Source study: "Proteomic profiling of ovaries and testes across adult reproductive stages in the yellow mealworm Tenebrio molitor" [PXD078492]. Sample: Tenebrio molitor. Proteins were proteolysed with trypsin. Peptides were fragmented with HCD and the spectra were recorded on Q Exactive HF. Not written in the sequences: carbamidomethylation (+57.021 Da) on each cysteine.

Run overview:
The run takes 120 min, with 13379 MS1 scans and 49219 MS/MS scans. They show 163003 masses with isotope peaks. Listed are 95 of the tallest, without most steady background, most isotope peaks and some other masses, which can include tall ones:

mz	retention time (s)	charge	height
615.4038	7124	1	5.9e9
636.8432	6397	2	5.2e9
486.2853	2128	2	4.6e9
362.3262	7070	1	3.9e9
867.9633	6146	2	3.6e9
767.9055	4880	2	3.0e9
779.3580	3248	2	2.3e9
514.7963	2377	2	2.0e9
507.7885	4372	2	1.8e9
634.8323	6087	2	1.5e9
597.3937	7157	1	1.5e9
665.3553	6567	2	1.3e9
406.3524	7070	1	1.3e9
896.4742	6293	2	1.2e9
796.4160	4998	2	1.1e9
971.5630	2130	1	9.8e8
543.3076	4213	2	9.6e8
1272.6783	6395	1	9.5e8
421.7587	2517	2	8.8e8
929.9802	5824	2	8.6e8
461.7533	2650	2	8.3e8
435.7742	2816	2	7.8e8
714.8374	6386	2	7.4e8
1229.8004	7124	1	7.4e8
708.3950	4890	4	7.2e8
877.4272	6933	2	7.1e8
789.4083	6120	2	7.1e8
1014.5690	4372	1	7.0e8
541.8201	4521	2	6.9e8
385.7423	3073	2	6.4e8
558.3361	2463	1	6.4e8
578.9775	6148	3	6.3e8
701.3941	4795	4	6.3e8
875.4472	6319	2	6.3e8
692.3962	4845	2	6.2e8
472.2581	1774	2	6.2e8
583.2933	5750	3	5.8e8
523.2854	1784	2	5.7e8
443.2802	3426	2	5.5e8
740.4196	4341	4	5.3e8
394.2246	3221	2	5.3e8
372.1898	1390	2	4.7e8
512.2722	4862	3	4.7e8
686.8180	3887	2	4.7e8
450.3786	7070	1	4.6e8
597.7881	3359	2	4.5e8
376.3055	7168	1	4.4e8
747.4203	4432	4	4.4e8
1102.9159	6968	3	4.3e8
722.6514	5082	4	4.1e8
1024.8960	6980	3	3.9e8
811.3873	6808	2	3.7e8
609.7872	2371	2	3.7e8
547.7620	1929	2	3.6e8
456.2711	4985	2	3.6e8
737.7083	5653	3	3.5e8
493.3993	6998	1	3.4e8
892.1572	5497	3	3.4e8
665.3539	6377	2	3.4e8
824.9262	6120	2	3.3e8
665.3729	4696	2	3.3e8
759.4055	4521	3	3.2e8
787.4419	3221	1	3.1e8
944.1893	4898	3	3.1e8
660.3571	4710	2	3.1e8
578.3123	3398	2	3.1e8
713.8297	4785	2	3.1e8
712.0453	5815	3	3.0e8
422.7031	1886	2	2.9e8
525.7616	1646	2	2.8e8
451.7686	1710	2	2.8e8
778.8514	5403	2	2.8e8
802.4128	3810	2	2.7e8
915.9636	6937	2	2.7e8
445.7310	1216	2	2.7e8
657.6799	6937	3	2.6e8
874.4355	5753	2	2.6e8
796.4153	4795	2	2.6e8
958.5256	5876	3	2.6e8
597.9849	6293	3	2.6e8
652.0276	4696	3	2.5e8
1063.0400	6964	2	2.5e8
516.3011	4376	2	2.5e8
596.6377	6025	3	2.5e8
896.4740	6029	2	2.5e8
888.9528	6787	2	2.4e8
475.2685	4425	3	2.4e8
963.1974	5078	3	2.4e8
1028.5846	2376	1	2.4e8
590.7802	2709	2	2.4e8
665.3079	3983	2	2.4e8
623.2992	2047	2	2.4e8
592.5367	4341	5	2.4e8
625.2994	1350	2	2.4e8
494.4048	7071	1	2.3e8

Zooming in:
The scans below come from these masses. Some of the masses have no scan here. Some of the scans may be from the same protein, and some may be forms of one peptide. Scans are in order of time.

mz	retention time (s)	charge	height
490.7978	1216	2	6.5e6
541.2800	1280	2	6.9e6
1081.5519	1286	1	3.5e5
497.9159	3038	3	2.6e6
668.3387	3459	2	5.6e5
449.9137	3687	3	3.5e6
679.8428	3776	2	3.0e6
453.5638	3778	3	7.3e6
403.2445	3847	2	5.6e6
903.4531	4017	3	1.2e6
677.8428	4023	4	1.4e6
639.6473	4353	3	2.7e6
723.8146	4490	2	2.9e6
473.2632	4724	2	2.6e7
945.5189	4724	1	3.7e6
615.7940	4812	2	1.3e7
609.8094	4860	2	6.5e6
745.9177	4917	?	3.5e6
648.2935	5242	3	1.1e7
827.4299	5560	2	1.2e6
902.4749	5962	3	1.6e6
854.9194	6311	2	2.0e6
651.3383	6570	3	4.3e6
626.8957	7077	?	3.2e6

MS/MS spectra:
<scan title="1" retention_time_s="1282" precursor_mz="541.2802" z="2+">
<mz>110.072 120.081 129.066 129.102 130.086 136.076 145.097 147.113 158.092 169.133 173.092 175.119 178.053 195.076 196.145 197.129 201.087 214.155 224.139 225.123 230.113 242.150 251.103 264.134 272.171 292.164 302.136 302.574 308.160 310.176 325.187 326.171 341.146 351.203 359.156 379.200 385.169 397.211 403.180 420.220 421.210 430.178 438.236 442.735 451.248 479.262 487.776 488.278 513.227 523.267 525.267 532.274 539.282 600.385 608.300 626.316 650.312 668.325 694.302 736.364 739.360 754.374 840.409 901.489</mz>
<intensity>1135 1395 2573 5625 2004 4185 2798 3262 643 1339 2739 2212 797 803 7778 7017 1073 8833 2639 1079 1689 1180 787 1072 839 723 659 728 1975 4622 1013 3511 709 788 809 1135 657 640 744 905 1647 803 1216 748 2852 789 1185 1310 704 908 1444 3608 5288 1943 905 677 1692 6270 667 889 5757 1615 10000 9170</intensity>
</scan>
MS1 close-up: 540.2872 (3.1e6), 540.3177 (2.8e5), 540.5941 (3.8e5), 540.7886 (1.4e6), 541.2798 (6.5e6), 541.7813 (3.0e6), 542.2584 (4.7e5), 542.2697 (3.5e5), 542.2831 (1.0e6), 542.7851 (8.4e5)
Call: QITAETQYK (0.99)
From: Uncharacterized protein (GEV33_013914, A0A8J6H6Z1)
Peak identities:
840.409: y7
214.155: a2
668.325: y5
739.360: y6
129.102: y1-H2O
539.282: y4
310.176: y2
136.076: immonium Y
532.274: precursor-H2O^2
326.171: b3-NH3
147.113: y1
145.097: TA-CO internal
173.092: TA internal
224.139: b2-H2O
130.086: y1-NH3
650.312: y5-H2O
230.113: TQ internal
421.210: y3-NH3
754.374: b7-H2O
525.267: b5-H2O
438.236: y3
242.150: b2
225.123: b2-NH3
201.087: AE internal
325.187: b3-H2O
359.156: ETQ internal
403.180: TAET internal
292.164: y2-H2O
341.146: ETQ-H2O internal
626.316: b6-H2O
302.136: TAE internal
397.211: b4-NH3

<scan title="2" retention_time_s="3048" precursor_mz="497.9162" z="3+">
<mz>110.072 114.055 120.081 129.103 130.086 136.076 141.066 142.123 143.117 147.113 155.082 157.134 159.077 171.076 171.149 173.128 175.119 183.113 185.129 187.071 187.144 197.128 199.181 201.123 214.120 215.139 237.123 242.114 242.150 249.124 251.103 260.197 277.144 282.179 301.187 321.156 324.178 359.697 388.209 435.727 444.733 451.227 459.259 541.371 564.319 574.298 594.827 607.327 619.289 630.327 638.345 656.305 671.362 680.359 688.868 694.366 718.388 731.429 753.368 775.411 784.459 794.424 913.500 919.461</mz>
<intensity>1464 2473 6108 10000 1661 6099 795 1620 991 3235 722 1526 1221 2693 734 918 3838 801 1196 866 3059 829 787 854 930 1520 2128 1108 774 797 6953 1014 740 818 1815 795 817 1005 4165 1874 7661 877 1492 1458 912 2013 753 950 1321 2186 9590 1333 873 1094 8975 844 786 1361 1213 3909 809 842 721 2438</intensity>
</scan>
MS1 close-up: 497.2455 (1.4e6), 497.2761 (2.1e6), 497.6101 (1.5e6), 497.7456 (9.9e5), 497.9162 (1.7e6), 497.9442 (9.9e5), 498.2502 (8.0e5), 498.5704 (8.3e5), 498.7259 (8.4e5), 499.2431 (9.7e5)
Call: DYGDKENEPLALK (0.95)
From: Peptidase S1 domain-containing protein (GEV33_011438, A0A8J6LFW3)
Peak identities:
129.103: y1-H2O
251.103: a2
136.076: immonium Y
147.113: y1
130.086: y1-NH3
541.371: y5
260.197: y2
607.327: y11^2
282.179: PLA internal
784.459: y7
913.500: y8

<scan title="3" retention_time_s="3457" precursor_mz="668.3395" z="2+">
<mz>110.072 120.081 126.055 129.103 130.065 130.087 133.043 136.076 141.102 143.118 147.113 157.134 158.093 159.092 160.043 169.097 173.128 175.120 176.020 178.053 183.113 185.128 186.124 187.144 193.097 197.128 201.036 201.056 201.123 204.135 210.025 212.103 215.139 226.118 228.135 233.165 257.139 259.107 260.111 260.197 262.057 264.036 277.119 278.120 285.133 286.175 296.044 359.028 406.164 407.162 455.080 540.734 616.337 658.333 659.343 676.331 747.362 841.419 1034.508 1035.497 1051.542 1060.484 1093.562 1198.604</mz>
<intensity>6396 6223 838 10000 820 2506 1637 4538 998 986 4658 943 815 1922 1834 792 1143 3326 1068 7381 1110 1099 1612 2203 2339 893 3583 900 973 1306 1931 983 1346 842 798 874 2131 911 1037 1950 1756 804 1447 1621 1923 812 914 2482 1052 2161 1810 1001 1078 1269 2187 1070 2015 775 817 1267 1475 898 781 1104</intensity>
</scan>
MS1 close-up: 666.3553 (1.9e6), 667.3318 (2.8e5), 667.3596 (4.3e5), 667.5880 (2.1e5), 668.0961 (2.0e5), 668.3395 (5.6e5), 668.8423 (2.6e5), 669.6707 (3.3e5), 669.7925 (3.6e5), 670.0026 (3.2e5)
Call: HFNFVENTSLK (0.90)
From: Serpin domain-containing protein (GEV33_005547, A0A8J6HMC5)
Peak identities:
129.103: y1-H2O
110.072: immonium H
120.081: immonium F
147.113: y1
130.087: y1-NH3
257.139: a2
260.197: y2
285.133: b2
1051.542: y9
1198.604: y10
1034.508: y9-NH3

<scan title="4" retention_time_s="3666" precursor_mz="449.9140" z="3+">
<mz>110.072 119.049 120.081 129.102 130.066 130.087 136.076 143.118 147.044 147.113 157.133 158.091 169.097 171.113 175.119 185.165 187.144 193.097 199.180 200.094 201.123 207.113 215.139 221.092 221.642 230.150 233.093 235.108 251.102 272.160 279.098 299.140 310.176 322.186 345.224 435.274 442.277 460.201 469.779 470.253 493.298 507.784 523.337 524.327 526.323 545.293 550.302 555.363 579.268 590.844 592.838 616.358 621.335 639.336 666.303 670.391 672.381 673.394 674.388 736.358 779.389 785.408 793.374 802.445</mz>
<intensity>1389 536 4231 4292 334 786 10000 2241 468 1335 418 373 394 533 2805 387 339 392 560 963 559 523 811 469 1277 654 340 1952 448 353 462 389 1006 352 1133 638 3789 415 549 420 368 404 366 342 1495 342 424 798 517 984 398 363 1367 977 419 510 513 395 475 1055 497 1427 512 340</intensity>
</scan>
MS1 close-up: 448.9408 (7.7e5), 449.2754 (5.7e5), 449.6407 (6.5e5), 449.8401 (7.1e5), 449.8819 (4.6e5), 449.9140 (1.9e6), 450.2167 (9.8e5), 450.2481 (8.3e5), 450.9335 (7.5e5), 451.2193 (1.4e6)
Call: YGITKDDLPAVR (0.99)
From: Peptidase S1 domain-containing protein (GEV33_011438, A0A8J6LFW3)
Peak identities:
136.076: immonium Y
442.277: y4
175.119: y1
785.408: y7
221.642: y4^2
345.224: y3
555.363: y5
793.374: b7
670.391: y6
221.092: b2
460.201: TKDD internal
507.784: y9^2
592.838: y11^2
193.097: a2
158.091: y1-NH3
272.160: GIT internal

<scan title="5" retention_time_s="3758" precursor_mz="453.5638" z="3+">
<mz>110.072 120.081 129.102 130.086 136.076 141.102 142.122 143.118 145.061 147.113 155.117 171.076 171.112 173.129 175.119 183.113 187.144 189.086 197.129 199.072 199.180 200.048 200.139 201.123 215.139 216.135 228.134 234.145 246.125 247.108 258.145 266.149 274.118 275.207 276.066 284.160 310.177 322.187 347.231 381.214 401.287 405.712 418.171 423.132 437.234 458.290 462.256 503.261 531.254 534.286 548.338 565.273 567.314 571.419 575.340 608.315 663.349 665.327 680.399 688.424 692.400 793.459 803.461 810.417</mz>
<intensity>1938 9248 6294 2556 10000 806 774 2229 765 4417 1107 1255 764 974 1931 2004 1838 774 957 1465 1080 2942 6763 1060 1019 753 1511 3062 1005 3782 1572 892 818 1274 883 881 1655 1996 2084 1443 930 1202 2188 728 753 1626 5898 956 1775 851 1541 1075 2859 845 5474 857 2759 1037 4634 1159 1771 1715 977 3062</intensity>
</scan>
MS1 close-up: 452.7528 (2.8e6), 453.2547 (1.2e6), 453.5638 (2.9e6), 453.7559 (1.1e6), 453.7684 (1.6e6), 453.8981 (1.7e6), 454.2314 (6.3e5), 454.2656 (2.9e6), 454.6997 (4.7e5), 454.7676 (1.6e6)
Call: QYSGLFDCIKK (0.99)
From: Uncharacterized protein (GEV33_013914, A0A8J6H6Z1)
Peak identities:
136.076: immonium Y
120.081: immonium F
129.102: y1-H2O
462.256: y7^2
147.113: y1
810.417: y6
663.349: y5
130.086: y1-NH3
418.171: b4-H2O
531.254: b5-H2O
258.145: SGL internal
275.207: y2
405.712: y6^2
266.149: y4-NH3^2
534.286: y9^2
274.118: b2-H2O
423.132: FDC internal

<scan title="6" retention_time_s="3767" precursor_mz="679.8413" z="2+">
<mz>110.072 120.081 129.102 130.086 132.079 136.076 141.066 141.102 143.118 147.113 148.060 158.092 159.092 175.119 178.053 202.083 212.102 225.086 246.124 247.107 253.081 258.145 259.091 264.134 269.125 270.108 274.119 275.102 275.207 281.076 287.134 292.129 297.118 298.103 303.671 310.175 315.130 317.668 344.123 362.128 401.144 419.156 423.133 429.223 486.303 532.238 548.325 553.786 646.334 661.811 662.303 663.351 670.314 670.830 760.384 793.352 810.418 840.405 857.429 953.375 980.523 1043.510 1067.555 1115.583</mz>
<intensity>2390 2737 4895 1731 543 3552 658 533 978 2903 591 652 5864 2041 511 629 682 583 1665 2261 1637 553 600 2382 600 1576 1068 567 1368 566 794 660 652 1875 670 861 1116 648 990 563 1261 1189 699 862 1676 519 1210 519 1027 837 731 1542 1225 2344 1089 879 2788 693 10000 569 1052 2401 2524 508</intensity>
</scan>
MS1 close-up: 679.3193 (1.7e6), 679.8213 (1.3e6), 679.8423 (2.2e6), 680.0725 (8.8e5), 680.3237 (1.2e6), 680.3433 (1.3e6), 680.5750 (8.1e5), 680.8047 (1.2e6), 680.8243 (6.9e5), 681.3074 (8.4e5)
The same neutral mass as scan 5, in a different charge state and at about the same time. Shared peaks include scan 5's y1, y2, y5 and y6.
Call: QYSGLFDCIKK (0.99)
From: Uncharacterized protein (GEV33_013914, A0A8J6H6Z1)
Peak identities:
129.102: y1-H2O
136.076: immonium Y
147.113: y1
810.418: y6
120.081: immonium F
1067.555: y9
264.134: a2
670.830: precursor-H2O^2
130.086: y1-NH3
663.351: y5
275.207: y2
548.325: y4
419.156: b4-NH3
274.119: b2-H2O
980.523: y8
793.352: b7-H2O
423.133: FDC internal
292.129: b2
953.375: b8-H2O
275.102: b2-NH3
258.145: SGL internal
532.238: b5-NH3

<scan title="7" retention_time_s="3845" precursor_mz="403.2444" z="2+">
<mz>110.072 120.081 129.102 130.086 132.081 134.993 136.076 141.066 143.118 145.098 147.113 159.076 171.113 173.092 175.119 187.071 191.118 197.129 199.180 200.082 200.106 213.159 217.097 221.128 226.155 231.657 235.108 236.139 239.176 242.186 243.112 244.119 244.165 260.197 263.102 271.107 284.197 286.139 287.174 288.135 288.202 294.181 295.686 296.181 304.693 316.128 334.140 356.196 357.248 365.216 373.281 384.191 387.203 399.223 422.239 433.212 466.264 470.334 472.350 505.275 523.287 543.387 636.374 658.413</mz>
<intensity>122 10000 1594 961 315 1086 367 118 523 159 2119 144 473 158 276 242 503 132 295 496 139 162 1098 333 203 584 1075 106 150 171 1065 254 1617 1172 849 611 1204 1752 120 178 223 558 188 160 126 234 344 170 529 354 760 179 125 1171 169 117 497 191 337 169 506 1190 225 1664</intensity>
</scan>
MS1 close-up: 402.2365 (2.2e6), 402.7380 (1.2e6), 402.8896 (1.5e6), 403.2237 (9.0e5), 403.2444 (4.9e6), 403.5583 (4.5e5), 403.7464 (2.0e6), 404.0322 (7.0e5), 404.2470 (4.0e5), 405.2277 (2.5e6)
Call: FDAVLIK (0.99)
From: Peptidase S1 domain-containing protein (GEV33_011438, A0A8J6LFW3)
Peak identities:
120.081: immonium F
147.113: y1
286.139: DAV internal
658.413: y6
129.102: y1-H2O
284.197: AVL internal
543.387: y5
260.197: y2
399.223: DAVL internal
235.108: a2
130.086: y1-NH3
263.102: b2
373.281: y3
143.118: AV-CO internal
171.113: AV internal
334.140: b3
472.350: y4
187.071: DA internal
316.128: b3-H2O
242.186: y2-H2O
213.159: VL internal
159.076: DA-CO internal
433.212: b4

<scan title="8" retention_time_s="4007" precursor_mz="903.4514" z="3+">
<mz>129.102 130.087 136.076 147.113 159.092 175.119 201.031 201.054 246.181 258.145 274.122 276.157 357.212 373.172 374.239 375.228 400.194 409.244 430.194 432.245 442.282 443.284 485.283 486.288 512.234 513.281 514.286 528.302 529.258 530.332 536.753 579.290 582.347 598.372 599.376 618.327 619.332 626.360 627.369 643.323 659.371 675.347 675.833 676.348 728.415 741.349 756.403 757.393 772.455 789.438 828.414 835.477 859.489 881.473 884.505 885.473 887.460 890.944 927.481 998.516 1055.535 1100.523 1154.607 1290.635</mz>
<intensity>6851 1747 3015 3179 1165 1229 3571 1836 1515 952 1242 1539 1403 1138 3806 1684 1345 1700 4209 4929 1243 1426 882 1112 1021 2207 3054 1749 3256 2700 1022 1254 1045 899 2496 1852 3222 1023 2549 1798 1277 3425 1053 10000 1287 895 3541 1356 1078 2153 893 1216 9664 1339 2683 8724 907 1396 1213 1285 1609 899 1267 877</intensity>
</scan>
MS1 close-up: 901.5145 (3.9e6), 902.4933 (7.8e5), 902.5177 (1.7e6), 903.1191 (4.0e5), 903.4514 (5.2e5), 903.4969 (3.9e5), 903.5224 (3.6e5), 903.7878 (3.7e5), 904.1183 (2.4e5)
Call: KLEEAEQVAGVADQDDKSTANVYVK selected as M+1 (0.90)
From: Peptidase S1 domain-containing protein (GEV33_011438, A0A8J6LFW3)
Peak identities:
129.102: y1-H2O
675.347: y12-H2O^2
147.113: y1
136.076: immonium Y
130.087: y1-NH3
409.244: y3
1055.535: b10
246.181: y2
890.944: y17^2
881.473: y8
998.516: b9
1154.607: b11
927.481: b8
675.833: y12-NH3^2
1100.523: b21^2
828.414: b7

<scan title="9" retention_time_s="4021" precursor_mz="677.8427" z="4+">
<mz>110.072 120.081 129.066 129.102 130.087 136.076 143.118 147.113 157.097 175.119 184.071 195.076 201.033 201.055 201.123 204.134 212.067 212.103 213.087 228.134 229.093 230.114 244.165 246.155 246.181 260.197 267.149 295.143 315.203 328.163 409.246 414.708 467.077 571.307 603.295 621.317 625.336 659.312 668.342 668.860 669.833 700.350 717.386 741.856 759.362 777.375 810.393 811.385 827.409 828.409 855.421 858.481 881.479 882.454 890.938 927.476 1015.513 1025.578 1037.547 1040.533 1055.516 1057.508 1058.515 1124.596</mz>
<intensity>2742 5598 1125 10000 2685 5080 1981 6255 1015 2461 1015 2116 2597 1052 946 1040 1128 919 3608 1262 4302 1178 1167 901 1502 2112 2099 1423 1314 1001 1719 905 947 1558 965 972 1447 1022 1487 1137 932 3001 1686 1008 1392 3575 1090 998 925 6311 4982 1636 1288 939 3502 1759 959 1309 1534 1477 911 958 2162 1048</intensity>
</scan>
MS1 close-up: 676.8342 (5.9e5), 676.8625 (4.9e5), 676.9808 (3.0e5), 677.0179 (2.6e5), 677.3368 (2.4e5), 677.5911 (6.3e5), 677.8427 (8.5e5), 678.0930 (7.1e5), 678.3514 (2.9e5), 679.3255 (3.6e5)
Call: KLEEAEQVAGVADQDDKSTANVYVK selected as M+1 (0.99)
From: Peptidase S1 domain-containing protein (GEV33_011438, A0A8J6LFW3)
Peak identities:
129.102: y1-H2O
828.409: b7
147.113: y1
136.076: immonium Y
855.421: y16^2
777.375: y14^2
890.938: y17^2
700.350: b6
130.087: y1-NH3
927.476: b8
409.246: y3
571.307: b5
246.181: y2
881.479: y8
228.134: VAG internal
810.393: b7-H2O
1124.596: y10
741.856: y13^2
811.385: b7-NH3
414.708: b7^2

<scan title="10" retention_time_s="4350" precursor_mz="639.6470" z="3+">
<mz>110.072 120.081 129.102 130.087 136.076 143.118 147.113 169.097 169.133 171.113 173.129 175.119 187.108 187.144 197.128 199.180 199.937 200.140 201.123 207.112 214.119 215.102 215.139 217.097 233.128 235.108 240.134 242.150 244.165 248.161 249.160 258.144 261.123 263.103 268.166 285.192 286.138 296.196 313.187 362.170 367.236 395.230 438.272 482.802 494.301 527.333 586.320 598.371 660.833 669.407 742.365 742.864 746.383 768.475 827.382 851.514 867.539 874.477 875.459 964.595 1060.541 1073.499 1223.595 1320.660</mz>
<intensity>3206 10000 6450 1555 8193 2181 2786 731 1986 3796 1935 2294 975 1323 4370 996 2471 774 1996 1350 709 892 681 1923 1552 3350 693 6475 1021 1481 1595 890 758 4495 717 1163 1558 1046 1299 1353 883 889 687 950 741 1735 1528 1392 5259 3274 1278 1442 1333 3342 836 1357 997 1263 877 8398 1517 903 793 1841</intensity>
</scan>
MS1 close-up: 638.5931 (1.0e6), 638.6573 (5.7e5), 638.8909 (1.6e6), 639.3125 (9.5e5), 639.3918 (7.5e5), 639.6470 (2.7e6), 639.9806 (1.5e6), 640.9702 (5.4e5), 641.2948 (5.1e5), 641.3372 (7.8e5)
Call: FDVAYPYGEKHDVFTK selected as M+1 (0.99)
From: Peptidase S1 domain-containing protein (GEV33_011438, A0A8J6LFW3)
Peak identities:
120.081: immonium F
136.076: immonium Y
129.102: y1-H2O
660.833: y11^2
263.103: b2
235.108: a2
110.072: immonium H
147.113: y1
1320.660: y11
286.138: DVA internal
130.087: y1-NH3
1060.541: y9
248.161: y2
742.864: y12^2 iso1
362.170: b3
746.383: y6
742.365: y12^2
874.477: y7
395.230: y3
1223.595: y10
494.301: y4

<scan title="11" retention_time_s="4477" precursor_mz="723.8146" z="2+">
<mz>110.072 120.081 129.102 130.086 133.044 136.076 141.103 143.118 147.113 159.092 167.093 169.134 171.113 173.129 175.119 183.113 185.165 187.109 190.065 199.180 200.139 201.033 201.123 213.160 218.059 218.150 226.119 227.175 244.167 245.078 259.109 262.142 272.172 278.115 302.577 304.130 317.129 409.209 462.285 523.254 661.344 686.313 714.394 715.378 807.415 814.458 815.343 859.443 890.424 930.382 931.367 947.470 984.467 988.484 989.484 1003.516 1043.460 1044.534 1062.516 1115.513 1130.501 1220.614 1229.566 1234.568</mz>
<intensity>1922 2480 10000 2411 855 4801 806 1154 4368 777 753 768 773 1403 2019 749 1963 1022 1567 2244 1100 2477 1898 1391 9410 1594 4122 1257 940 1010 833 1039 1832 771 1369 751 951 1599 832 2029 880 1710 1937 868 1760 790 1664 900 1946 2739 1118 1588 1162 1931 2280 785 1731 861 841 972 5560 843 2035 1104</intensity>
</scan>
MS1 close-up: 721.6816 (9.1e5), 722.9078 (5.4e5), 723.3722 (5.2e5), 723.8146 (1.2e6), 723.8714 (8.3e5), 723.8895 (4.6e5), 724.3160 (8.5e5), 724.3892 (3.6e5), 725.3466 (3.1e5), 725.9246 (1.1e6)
Call: GCVSLDEYNFDK (0.99)
From: Peptidase S1 domain-containing protein (GEV33_011438, A0A8J6LFW3)
Peak identities:
129.102: y1-H2O
218.059: b2
1130.501: y9
136.076: immonium Y
147.113: y1
930.382: y7
120.081: immonium F
130.086: y1-NH3
1229.566: y10
523.254: y4
1043.460: y8
686.313: y5
409.209: y3
190.065: a2
262.142: y2
317.129: b3
133.044: immonium C(cam)

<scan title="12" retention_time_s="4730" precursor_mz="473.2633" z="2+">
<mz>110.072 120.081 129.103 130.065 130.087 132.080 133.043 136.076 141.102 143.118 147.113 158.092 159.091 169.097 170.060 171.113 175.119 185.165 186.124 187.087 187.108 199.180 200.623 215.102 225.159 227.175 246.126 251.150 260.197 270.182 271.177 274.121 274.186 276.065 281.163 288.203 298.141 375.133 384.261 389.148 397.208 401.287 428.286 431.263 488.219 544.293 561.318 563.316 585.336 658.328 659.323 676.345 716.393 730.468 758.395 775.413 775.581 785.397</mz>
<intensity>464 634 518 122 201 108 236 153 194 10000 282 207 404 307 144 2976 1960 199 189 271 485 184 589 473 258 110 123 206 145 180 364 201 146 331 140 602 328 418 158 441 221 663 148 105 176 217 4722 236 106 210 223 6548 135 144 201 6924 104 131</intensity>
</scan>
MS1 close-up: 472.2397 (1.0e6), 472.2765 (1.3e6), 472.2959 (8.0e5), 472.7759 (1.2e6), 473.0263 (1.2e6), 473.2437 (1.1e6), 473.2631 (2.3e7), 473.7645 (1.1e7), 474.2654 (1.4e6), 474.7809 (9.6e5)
Call: GIVDCLIR (0.99)
From: Uncharacterized protein (GEV33_013914, A0A8J6H6Z1)
Peak identities:
143.118: a2
775.413: y6
676.345: y5
561.318: y4
171.113: b2
175.119: y1
401.287: y3
288.203: y2
187.108: VD-CO internal
215.102: VD internal
389.148: DCL internal
375.133: VDC internal
271.177: y2-NH3
276.065: DC internal
133.043: immonium C(cam)
659.323: y5-NH3
544.293: y4-NH3
658.328: b6
158.092: y1-NH3
274.121: CL internal
199.180: LI-CO internal
270.182: b3
488.219: IVDC internal
384.261: y3-NH3
281.163: y4^2
246.126: CL-CO internal
227.175: LI internal

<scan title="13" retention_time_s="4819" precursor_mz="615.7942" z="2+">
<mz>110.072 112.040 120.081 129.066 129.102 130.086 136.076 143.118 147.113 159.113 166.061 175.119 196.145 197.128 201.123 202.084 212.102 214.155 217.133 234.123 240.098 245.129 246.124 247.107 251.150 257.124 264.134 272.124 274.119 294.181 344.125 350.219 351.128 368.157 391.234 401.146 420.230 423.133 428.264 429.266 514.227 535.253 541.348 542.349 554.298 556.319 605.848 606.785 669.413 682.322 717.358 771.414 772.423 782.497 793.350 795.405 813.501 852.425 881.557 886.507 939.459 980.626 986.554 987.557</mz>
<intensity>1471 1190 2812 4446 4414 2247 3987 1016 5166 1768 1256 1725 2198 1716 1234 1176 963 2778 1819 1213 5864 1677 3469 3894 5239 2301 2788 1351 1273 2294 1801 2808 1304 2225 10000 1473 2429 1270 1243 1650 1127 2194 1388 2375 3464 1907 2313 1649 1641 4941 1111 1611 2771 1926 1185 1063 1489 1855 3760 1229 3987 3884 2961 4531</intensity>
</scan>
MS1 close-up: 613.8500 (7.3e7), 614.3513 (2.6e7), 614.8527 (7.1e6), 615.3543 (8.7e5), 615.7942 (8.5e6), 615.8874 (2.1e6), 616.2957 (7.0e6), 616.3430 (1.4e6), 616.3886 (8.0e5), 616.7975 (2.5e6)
Relative to scan 6, the neutral mass is about 128.09 Da lighter. Recurring here: scan 6's y1. Moved by the same mass: that scan's y4 to 420.230 (y3 here), y5 to 535.253 (y4 here), y6 to 682.322 (y5 here), y8 to 852.425 (y7 here), y9 to 939.459 (y8 here).
Call: QYSGLFDCIK (0.99)
From: Uncharacterized protein (GEV33_013914, A0A8J6H6Z1)
Peak identities:
147.113: y1
682.322: y5
129.102: y1-H2O
136.076: immonium Y
939.459: y8
120.081: immonium F
264.134: a2
420.230: y3
130.086: y1-NH3
535.253: y4
852.425: y7
606.785: precursor-H2O^2
274.119: b2-H2O
423.133: FDC internal
793.350: b7-H2O
795.405: y6

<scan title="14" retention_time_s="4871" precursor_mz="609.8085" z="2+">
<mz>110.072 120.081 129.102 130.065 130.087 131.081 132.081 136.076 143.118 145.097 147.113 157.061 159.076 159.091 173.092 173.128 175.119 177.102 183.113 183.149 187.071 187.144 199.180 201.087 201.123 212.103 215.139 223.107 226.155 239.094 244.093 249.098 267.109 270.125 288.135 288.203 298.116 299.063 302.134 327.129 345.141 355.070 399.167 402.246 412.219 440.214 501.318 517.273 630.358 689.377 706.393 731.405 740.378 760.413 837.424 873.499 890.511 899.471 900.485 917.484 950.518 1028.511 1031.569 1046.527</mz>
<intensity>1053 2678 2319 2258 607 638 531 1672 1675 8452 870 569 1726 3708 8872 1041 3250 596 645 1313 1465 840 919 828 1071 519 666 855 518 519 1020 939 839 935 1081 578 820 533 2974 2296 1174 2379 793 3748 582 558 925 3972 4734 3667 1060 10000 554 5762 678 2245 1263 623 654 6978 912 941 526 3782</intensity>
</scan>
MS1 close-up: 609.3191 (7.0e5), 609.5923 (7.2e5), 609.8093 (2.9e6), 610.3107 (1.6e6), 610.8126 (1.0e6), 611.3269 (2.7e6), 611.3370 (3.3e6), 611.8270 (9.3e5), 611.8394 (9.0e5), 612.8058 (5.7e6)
Call: TAEWTLDNLR (0.99)
From: Peptidase S1 domain-containing protein (GEV33_011438, A0A8J6LFW3)
Peak identities:
731.405: y6
173.092: b2
145.097: a2
917.484: y7
630.358: y5
517.273: y4
1046.527: y8
402.246: y3
159.091: immonium W
175.119: y1
302.134: b3
288.135: WT internal
1028.511: y8-H2O
270.125: WT-H2O internal
187.144: TL-CO internal
201.087: AE internal
215.139: TL internal
899.471: y7-H2O
288.203: y2

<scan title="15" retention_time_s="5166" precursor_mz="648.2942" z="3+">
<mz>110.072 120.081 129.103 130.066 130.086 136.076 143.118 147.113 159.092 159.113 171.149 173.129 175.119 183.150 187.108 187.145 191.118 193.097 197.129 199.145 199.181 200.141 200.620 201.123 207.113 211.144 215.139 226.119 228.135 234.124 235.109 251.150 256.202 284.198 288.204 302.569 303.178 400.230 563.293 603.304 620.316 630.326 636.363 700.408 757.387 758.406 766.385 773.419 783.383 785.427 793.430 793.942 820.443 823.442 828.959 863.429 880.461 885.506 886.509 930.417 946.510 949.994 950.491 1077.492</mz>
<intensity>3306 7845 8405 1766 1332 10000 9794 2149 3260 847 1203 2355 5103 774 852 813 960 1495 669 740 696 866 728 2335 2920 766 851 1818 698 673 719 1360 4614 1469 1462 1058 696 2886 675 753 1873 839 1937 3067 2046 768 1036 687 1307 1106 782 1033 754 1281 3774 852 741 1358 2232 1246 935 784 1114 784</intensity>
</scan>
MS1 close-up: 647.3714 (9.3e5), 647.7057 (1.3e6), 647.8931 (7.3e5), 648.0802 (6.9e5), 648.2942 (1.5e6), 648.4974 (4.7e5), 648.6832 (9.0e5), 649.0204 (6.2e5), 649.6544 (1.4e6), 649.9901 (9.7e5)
Call: unidentified

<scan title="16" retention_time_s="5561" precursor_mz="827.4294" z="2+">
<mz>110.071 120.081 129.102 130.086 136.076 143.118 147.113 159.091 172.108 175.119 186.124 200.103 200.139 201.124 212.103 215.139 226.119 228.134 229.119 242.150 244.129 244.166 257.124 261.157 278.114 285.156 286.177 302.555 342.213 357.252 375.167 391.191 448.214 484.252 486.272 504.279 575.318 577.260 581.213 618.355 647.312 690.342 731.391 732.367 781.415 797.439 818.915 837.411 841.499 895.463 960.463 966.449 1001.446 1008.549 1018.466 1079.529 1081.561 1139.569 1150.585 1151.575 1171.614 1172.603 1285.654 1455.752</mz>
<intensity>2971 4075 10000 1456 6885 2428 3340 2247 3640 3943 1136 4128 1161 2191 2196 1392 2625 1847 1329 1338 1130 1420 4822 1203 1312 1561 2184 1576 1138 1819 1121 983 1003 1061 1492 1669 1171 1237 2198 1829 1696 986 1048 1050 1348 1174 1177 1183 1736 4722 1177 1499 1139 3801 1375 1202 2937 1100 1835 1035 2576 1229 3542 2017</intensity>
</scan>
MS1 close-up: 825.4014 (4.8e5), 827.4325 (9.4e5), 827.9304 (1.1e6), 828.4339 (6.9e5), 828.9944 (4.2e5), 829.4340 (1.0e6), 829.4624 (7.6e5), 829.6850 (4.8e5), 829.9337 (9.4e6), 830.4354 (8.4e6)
Call: FDKLALEFINSDNK (0.99)
From: Peptidase S1 domain-containing protein (GEV33_011438, A0A8J6LFW3)
Peak identities:
129.102: y1-H2O
120.081: immonium F
147.113: y1
1150.585: y10
504.279: b4
966.449: y8
486.272: b4-H2O
130.086: y1-NH3
577.260: y5
261.157: y2
1079.529: y9
837.411: y7
818.915: precursor-NH3^2
575.318: b5
244.129: y2-NH3
690.342: y6
391.191: b3

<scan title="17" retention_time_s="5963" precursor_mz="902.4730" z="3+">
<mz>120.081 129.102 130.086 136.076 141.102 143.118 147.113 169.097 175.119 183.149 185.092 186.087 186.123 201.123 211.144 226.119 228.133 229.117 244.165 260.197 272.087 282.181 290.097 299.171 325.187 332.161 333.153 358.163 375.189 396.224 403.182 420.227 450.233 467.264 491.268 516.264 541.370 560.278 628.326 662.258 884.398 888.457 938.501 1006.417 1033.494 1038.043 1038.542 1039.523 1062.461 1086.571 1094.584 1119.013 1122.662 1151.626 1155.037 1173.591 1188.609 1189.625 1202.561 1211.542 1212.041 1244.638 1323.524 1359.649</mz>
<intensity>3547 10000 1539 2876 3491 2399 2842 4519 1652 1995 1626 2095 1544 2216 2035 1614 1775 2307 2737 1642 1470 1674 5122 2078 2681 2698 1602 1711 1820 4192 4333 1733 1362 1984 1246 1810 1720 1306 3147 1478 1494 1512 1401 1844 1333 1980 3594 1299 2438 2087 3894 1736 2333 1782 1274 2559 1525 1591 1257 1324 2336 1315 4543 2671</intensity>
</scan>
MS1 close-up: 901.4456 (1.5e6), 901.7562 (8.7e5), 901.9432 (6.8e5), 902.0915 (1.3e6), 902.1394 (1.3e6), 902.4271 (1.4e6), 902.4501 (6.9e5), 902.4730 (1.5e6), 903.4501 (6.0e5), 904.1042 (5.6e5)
Call: SSDLILAEVGVKDYGDKENEPLALK selected as M+2 (0.85)
From: Peptidase S1 domain-containing protein (GEV33_011438, A0A8J6LFW3)
Peak identities:
129.102: y1-H2O
290.097: b3
403.182: b4
1094.584: y20^2
1038.542: y19^2 iso1
136.076: immonium Y
147.113: y1
1038.043: y19^2
375.189: a4
516.264: b5
541.370: y5
282.181: PLA internal
260.197: y2
130.086: y1-NH3
888.457: y16^2
272.087: b3-H2O

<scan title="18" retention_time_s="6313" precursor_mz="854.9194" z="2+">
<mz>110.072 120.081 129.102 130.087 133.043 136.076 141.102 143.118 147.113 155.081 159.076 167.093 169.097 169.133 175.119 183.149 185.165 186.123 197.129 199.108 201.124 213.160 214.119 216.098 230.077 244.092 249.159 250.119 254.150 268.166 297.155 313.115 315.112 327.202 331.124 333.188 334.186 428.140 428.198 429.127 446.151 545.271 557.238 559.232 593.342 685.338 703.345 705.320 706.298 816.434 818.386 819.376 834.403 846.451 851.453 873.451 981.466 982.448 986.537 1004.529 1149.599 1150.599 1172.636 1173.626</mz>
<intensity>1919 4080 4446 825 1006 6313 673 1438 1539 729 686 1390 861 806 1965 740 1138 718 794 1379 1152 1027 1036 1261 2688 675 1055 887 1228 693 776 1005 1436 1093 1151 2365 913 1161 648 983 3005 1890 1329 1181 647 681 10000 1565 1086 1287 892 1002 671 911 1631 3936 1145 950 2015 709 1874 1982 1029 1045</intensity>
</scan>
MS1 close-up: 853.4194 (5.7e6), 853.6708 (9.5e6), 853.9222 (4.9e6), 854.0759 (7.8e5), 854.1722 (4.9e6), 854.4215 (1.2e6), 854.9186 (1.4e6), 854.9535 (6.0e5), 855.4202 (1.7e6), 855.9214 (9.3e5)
Call: DNTDIYIGLPGCLEK selected as M+1 (0.99)
From: Peptidase S1 domain-containing protein (GEV33_011438, A0A8J6LFW3)
Peak identities:
703.345: y6
136.076: immonium Y
129.102: y1-H2O
873.451: y8
446.151: b4
230.077: b2
986.537: y9
1150.599: y10 iso1
1149.599: y10
147.113: y1
315.112: PGC internal
557.238: PGCLE internal
816.434: y7
559.232: b5
428.140: b4-H2O
331.124: b3
133.043: immonium C(cam)
313.115: b3-H2O
429.127: b4-NH3
130.087: y1-NH3
268.166: GLP internal
685.338: y6-H2O
428.198: LPGC internal

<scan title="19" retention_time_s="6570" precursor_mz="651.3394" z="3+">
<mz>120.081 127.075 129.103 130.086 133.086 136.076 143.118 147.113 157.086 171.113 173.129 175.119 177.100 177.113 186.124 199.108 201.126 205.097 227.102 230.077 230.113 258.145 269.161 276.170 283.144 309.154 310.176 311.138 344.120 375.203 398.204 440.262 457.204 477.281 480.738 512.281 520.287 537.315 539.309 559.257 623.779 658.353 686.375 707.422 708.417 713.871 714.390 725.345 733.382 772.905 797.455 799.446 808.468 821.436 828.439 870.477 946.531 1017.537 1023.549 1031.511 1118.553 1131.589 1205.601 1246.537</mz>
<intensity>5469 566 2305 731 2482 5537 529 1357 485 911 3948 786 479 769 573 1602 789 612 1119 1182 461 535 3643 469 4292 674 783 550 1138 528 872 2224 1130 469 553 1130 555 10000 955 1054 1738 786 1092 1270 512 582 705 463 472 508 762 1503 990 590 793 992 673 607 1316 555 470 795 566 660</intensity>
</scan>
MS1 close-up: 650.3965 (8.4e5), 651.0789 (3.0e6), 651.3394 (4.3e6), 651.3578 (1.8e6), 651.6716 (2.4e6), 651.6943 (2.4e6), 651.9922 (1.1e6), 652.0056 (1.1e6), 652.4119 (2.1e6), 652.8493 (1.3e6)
Call: YFPTQALNFAFKDVYK (0.99)
From: Uncharacterized protein (GEV33_013914, A0A8J6H6Z1)
Peak identities:
136.076: immonium Y
120.081: immonium F
283.144: a2
129.103: y1-H2O
799.446: y6
147.113: y1
870.477: y7
398.204: PTQA internal
1131.589: y9
658.353: y11^2
310.176: y2
130.086: y1-NH3
1017.537: y8
821.436: y14^2
713.871: y12-NH3^2
311.138: b2
375.203: LNF internal
772.905: y13^2
Another precursor seems to contribute: SIGFVDESGDFLFHNIR [z=3] - y1 175.119, b3 258.145, y5 686.375, y7 946.531, y10 1205.601

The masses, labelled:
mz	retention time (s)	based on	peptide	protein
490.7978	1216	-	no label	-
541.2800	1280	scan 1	QITAETQYK	Uncharacterized protein (A0A8J6H6Z1)
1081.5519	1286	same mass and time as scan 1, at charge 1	QITAETQYK	Uncharacterized protein (A0A8J6H6Z1)
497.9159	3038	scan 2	DYGDKENEPLALK	Peptidase S1 domain-containing protein (A0A8J6LFW3)
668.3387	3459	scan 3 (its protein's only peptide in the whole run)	HFNFVENTSLK	Serpin domain-containing protein (A0A8J6HMC5) (rests on one peptide)
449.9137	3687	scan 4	YGITKDDLPAVR	Peptidase S1 domain-containing protein (A0A8J6LFW3)
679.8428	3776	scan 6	QYSGLFDCIKK	Uncharacterized protein (A0A8J6H6Z1)
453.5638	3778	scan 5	QYSGLFDCIKK	Uncharacterized protein (A0A8J6H6Z1)
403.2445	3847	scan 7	FDAVLIK	Peptidase S1 domain-containing protein (A0A8J6LFW3)
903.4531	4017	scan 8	KLEEAEQVAGVADQDDKSTANVYVK selected as M+1	Peptidase S1 domain-containing protein (A0A8J6LFW3)
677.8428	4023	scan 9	KLEEAEQVAGVADQDDKSTANVYVK selected as M+1	Peptidase S1 domain-containing protein (A0A8J6LFW3)
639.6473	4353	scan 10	FDVAYPYGEKHDVFTK selected as M+1	Peptidase S1 domain-containing protein (A0A8J6LFW3)
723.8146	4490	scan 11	GCVSLDEYNFDK	Peptidase S1 domain-containing protein (A0A8J6LFW3)
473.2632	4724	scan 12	GIVDCLIR	Uncharacterized protein (A0A8J6H6Z1)
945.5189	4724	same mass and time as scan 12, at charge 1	GIVDCLIR	Uncharacterized protein (A0A8J6H6Z1)
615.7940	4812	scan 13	QYSGLFDCIK	Uncharacterized protein (A0A8J6H6Z1)
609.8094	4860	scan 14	TAEWTLDNLR	Peptidase S1 domain-containing protein (A0A8J6LFW3)
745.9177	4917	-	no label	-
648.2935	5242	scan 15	no label	-
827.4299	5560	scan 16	FDKLALEFINSDNK	Peptidase S1 domain-containing protein (A0A8J6LFW3)
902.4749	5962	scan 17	SSDLILAEVGVKDYGDKENEPLALK selected as M+2	Peptidase S1 domain-containing protein (A0A8J6LFW3)
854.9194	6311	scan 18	DNTDIYIGLPGCLEK selected as M+1	Peptidase S1 domain-containing protein (A0A8J6LFW3)
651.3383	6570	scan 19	YFPTQALNFAFKDVYK	Uncharacterized protein (A0A8J6H6Z1)
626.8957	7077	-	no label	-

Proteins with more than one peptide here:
- Scans 1, 5, 6, 12, 13 and 19: 5 peptides of Uncharacterized protein (GEV33_013914, A0A8J6H6Z1). These scans cover residues 220-236, 257-272 and 329-339 of its 706 residues.
- Scans 2, 4, 7, 8, 9, 10, 11, 14, 16, 17 and 18: 10 peptides of Peptidase S1 domain-containing protein (GEV33_011438, A0A8J6LFW3). These scans cover residues 26-37, 42-64, 72-108, 122-131, 136-164 and 167-191 of its 936 residues.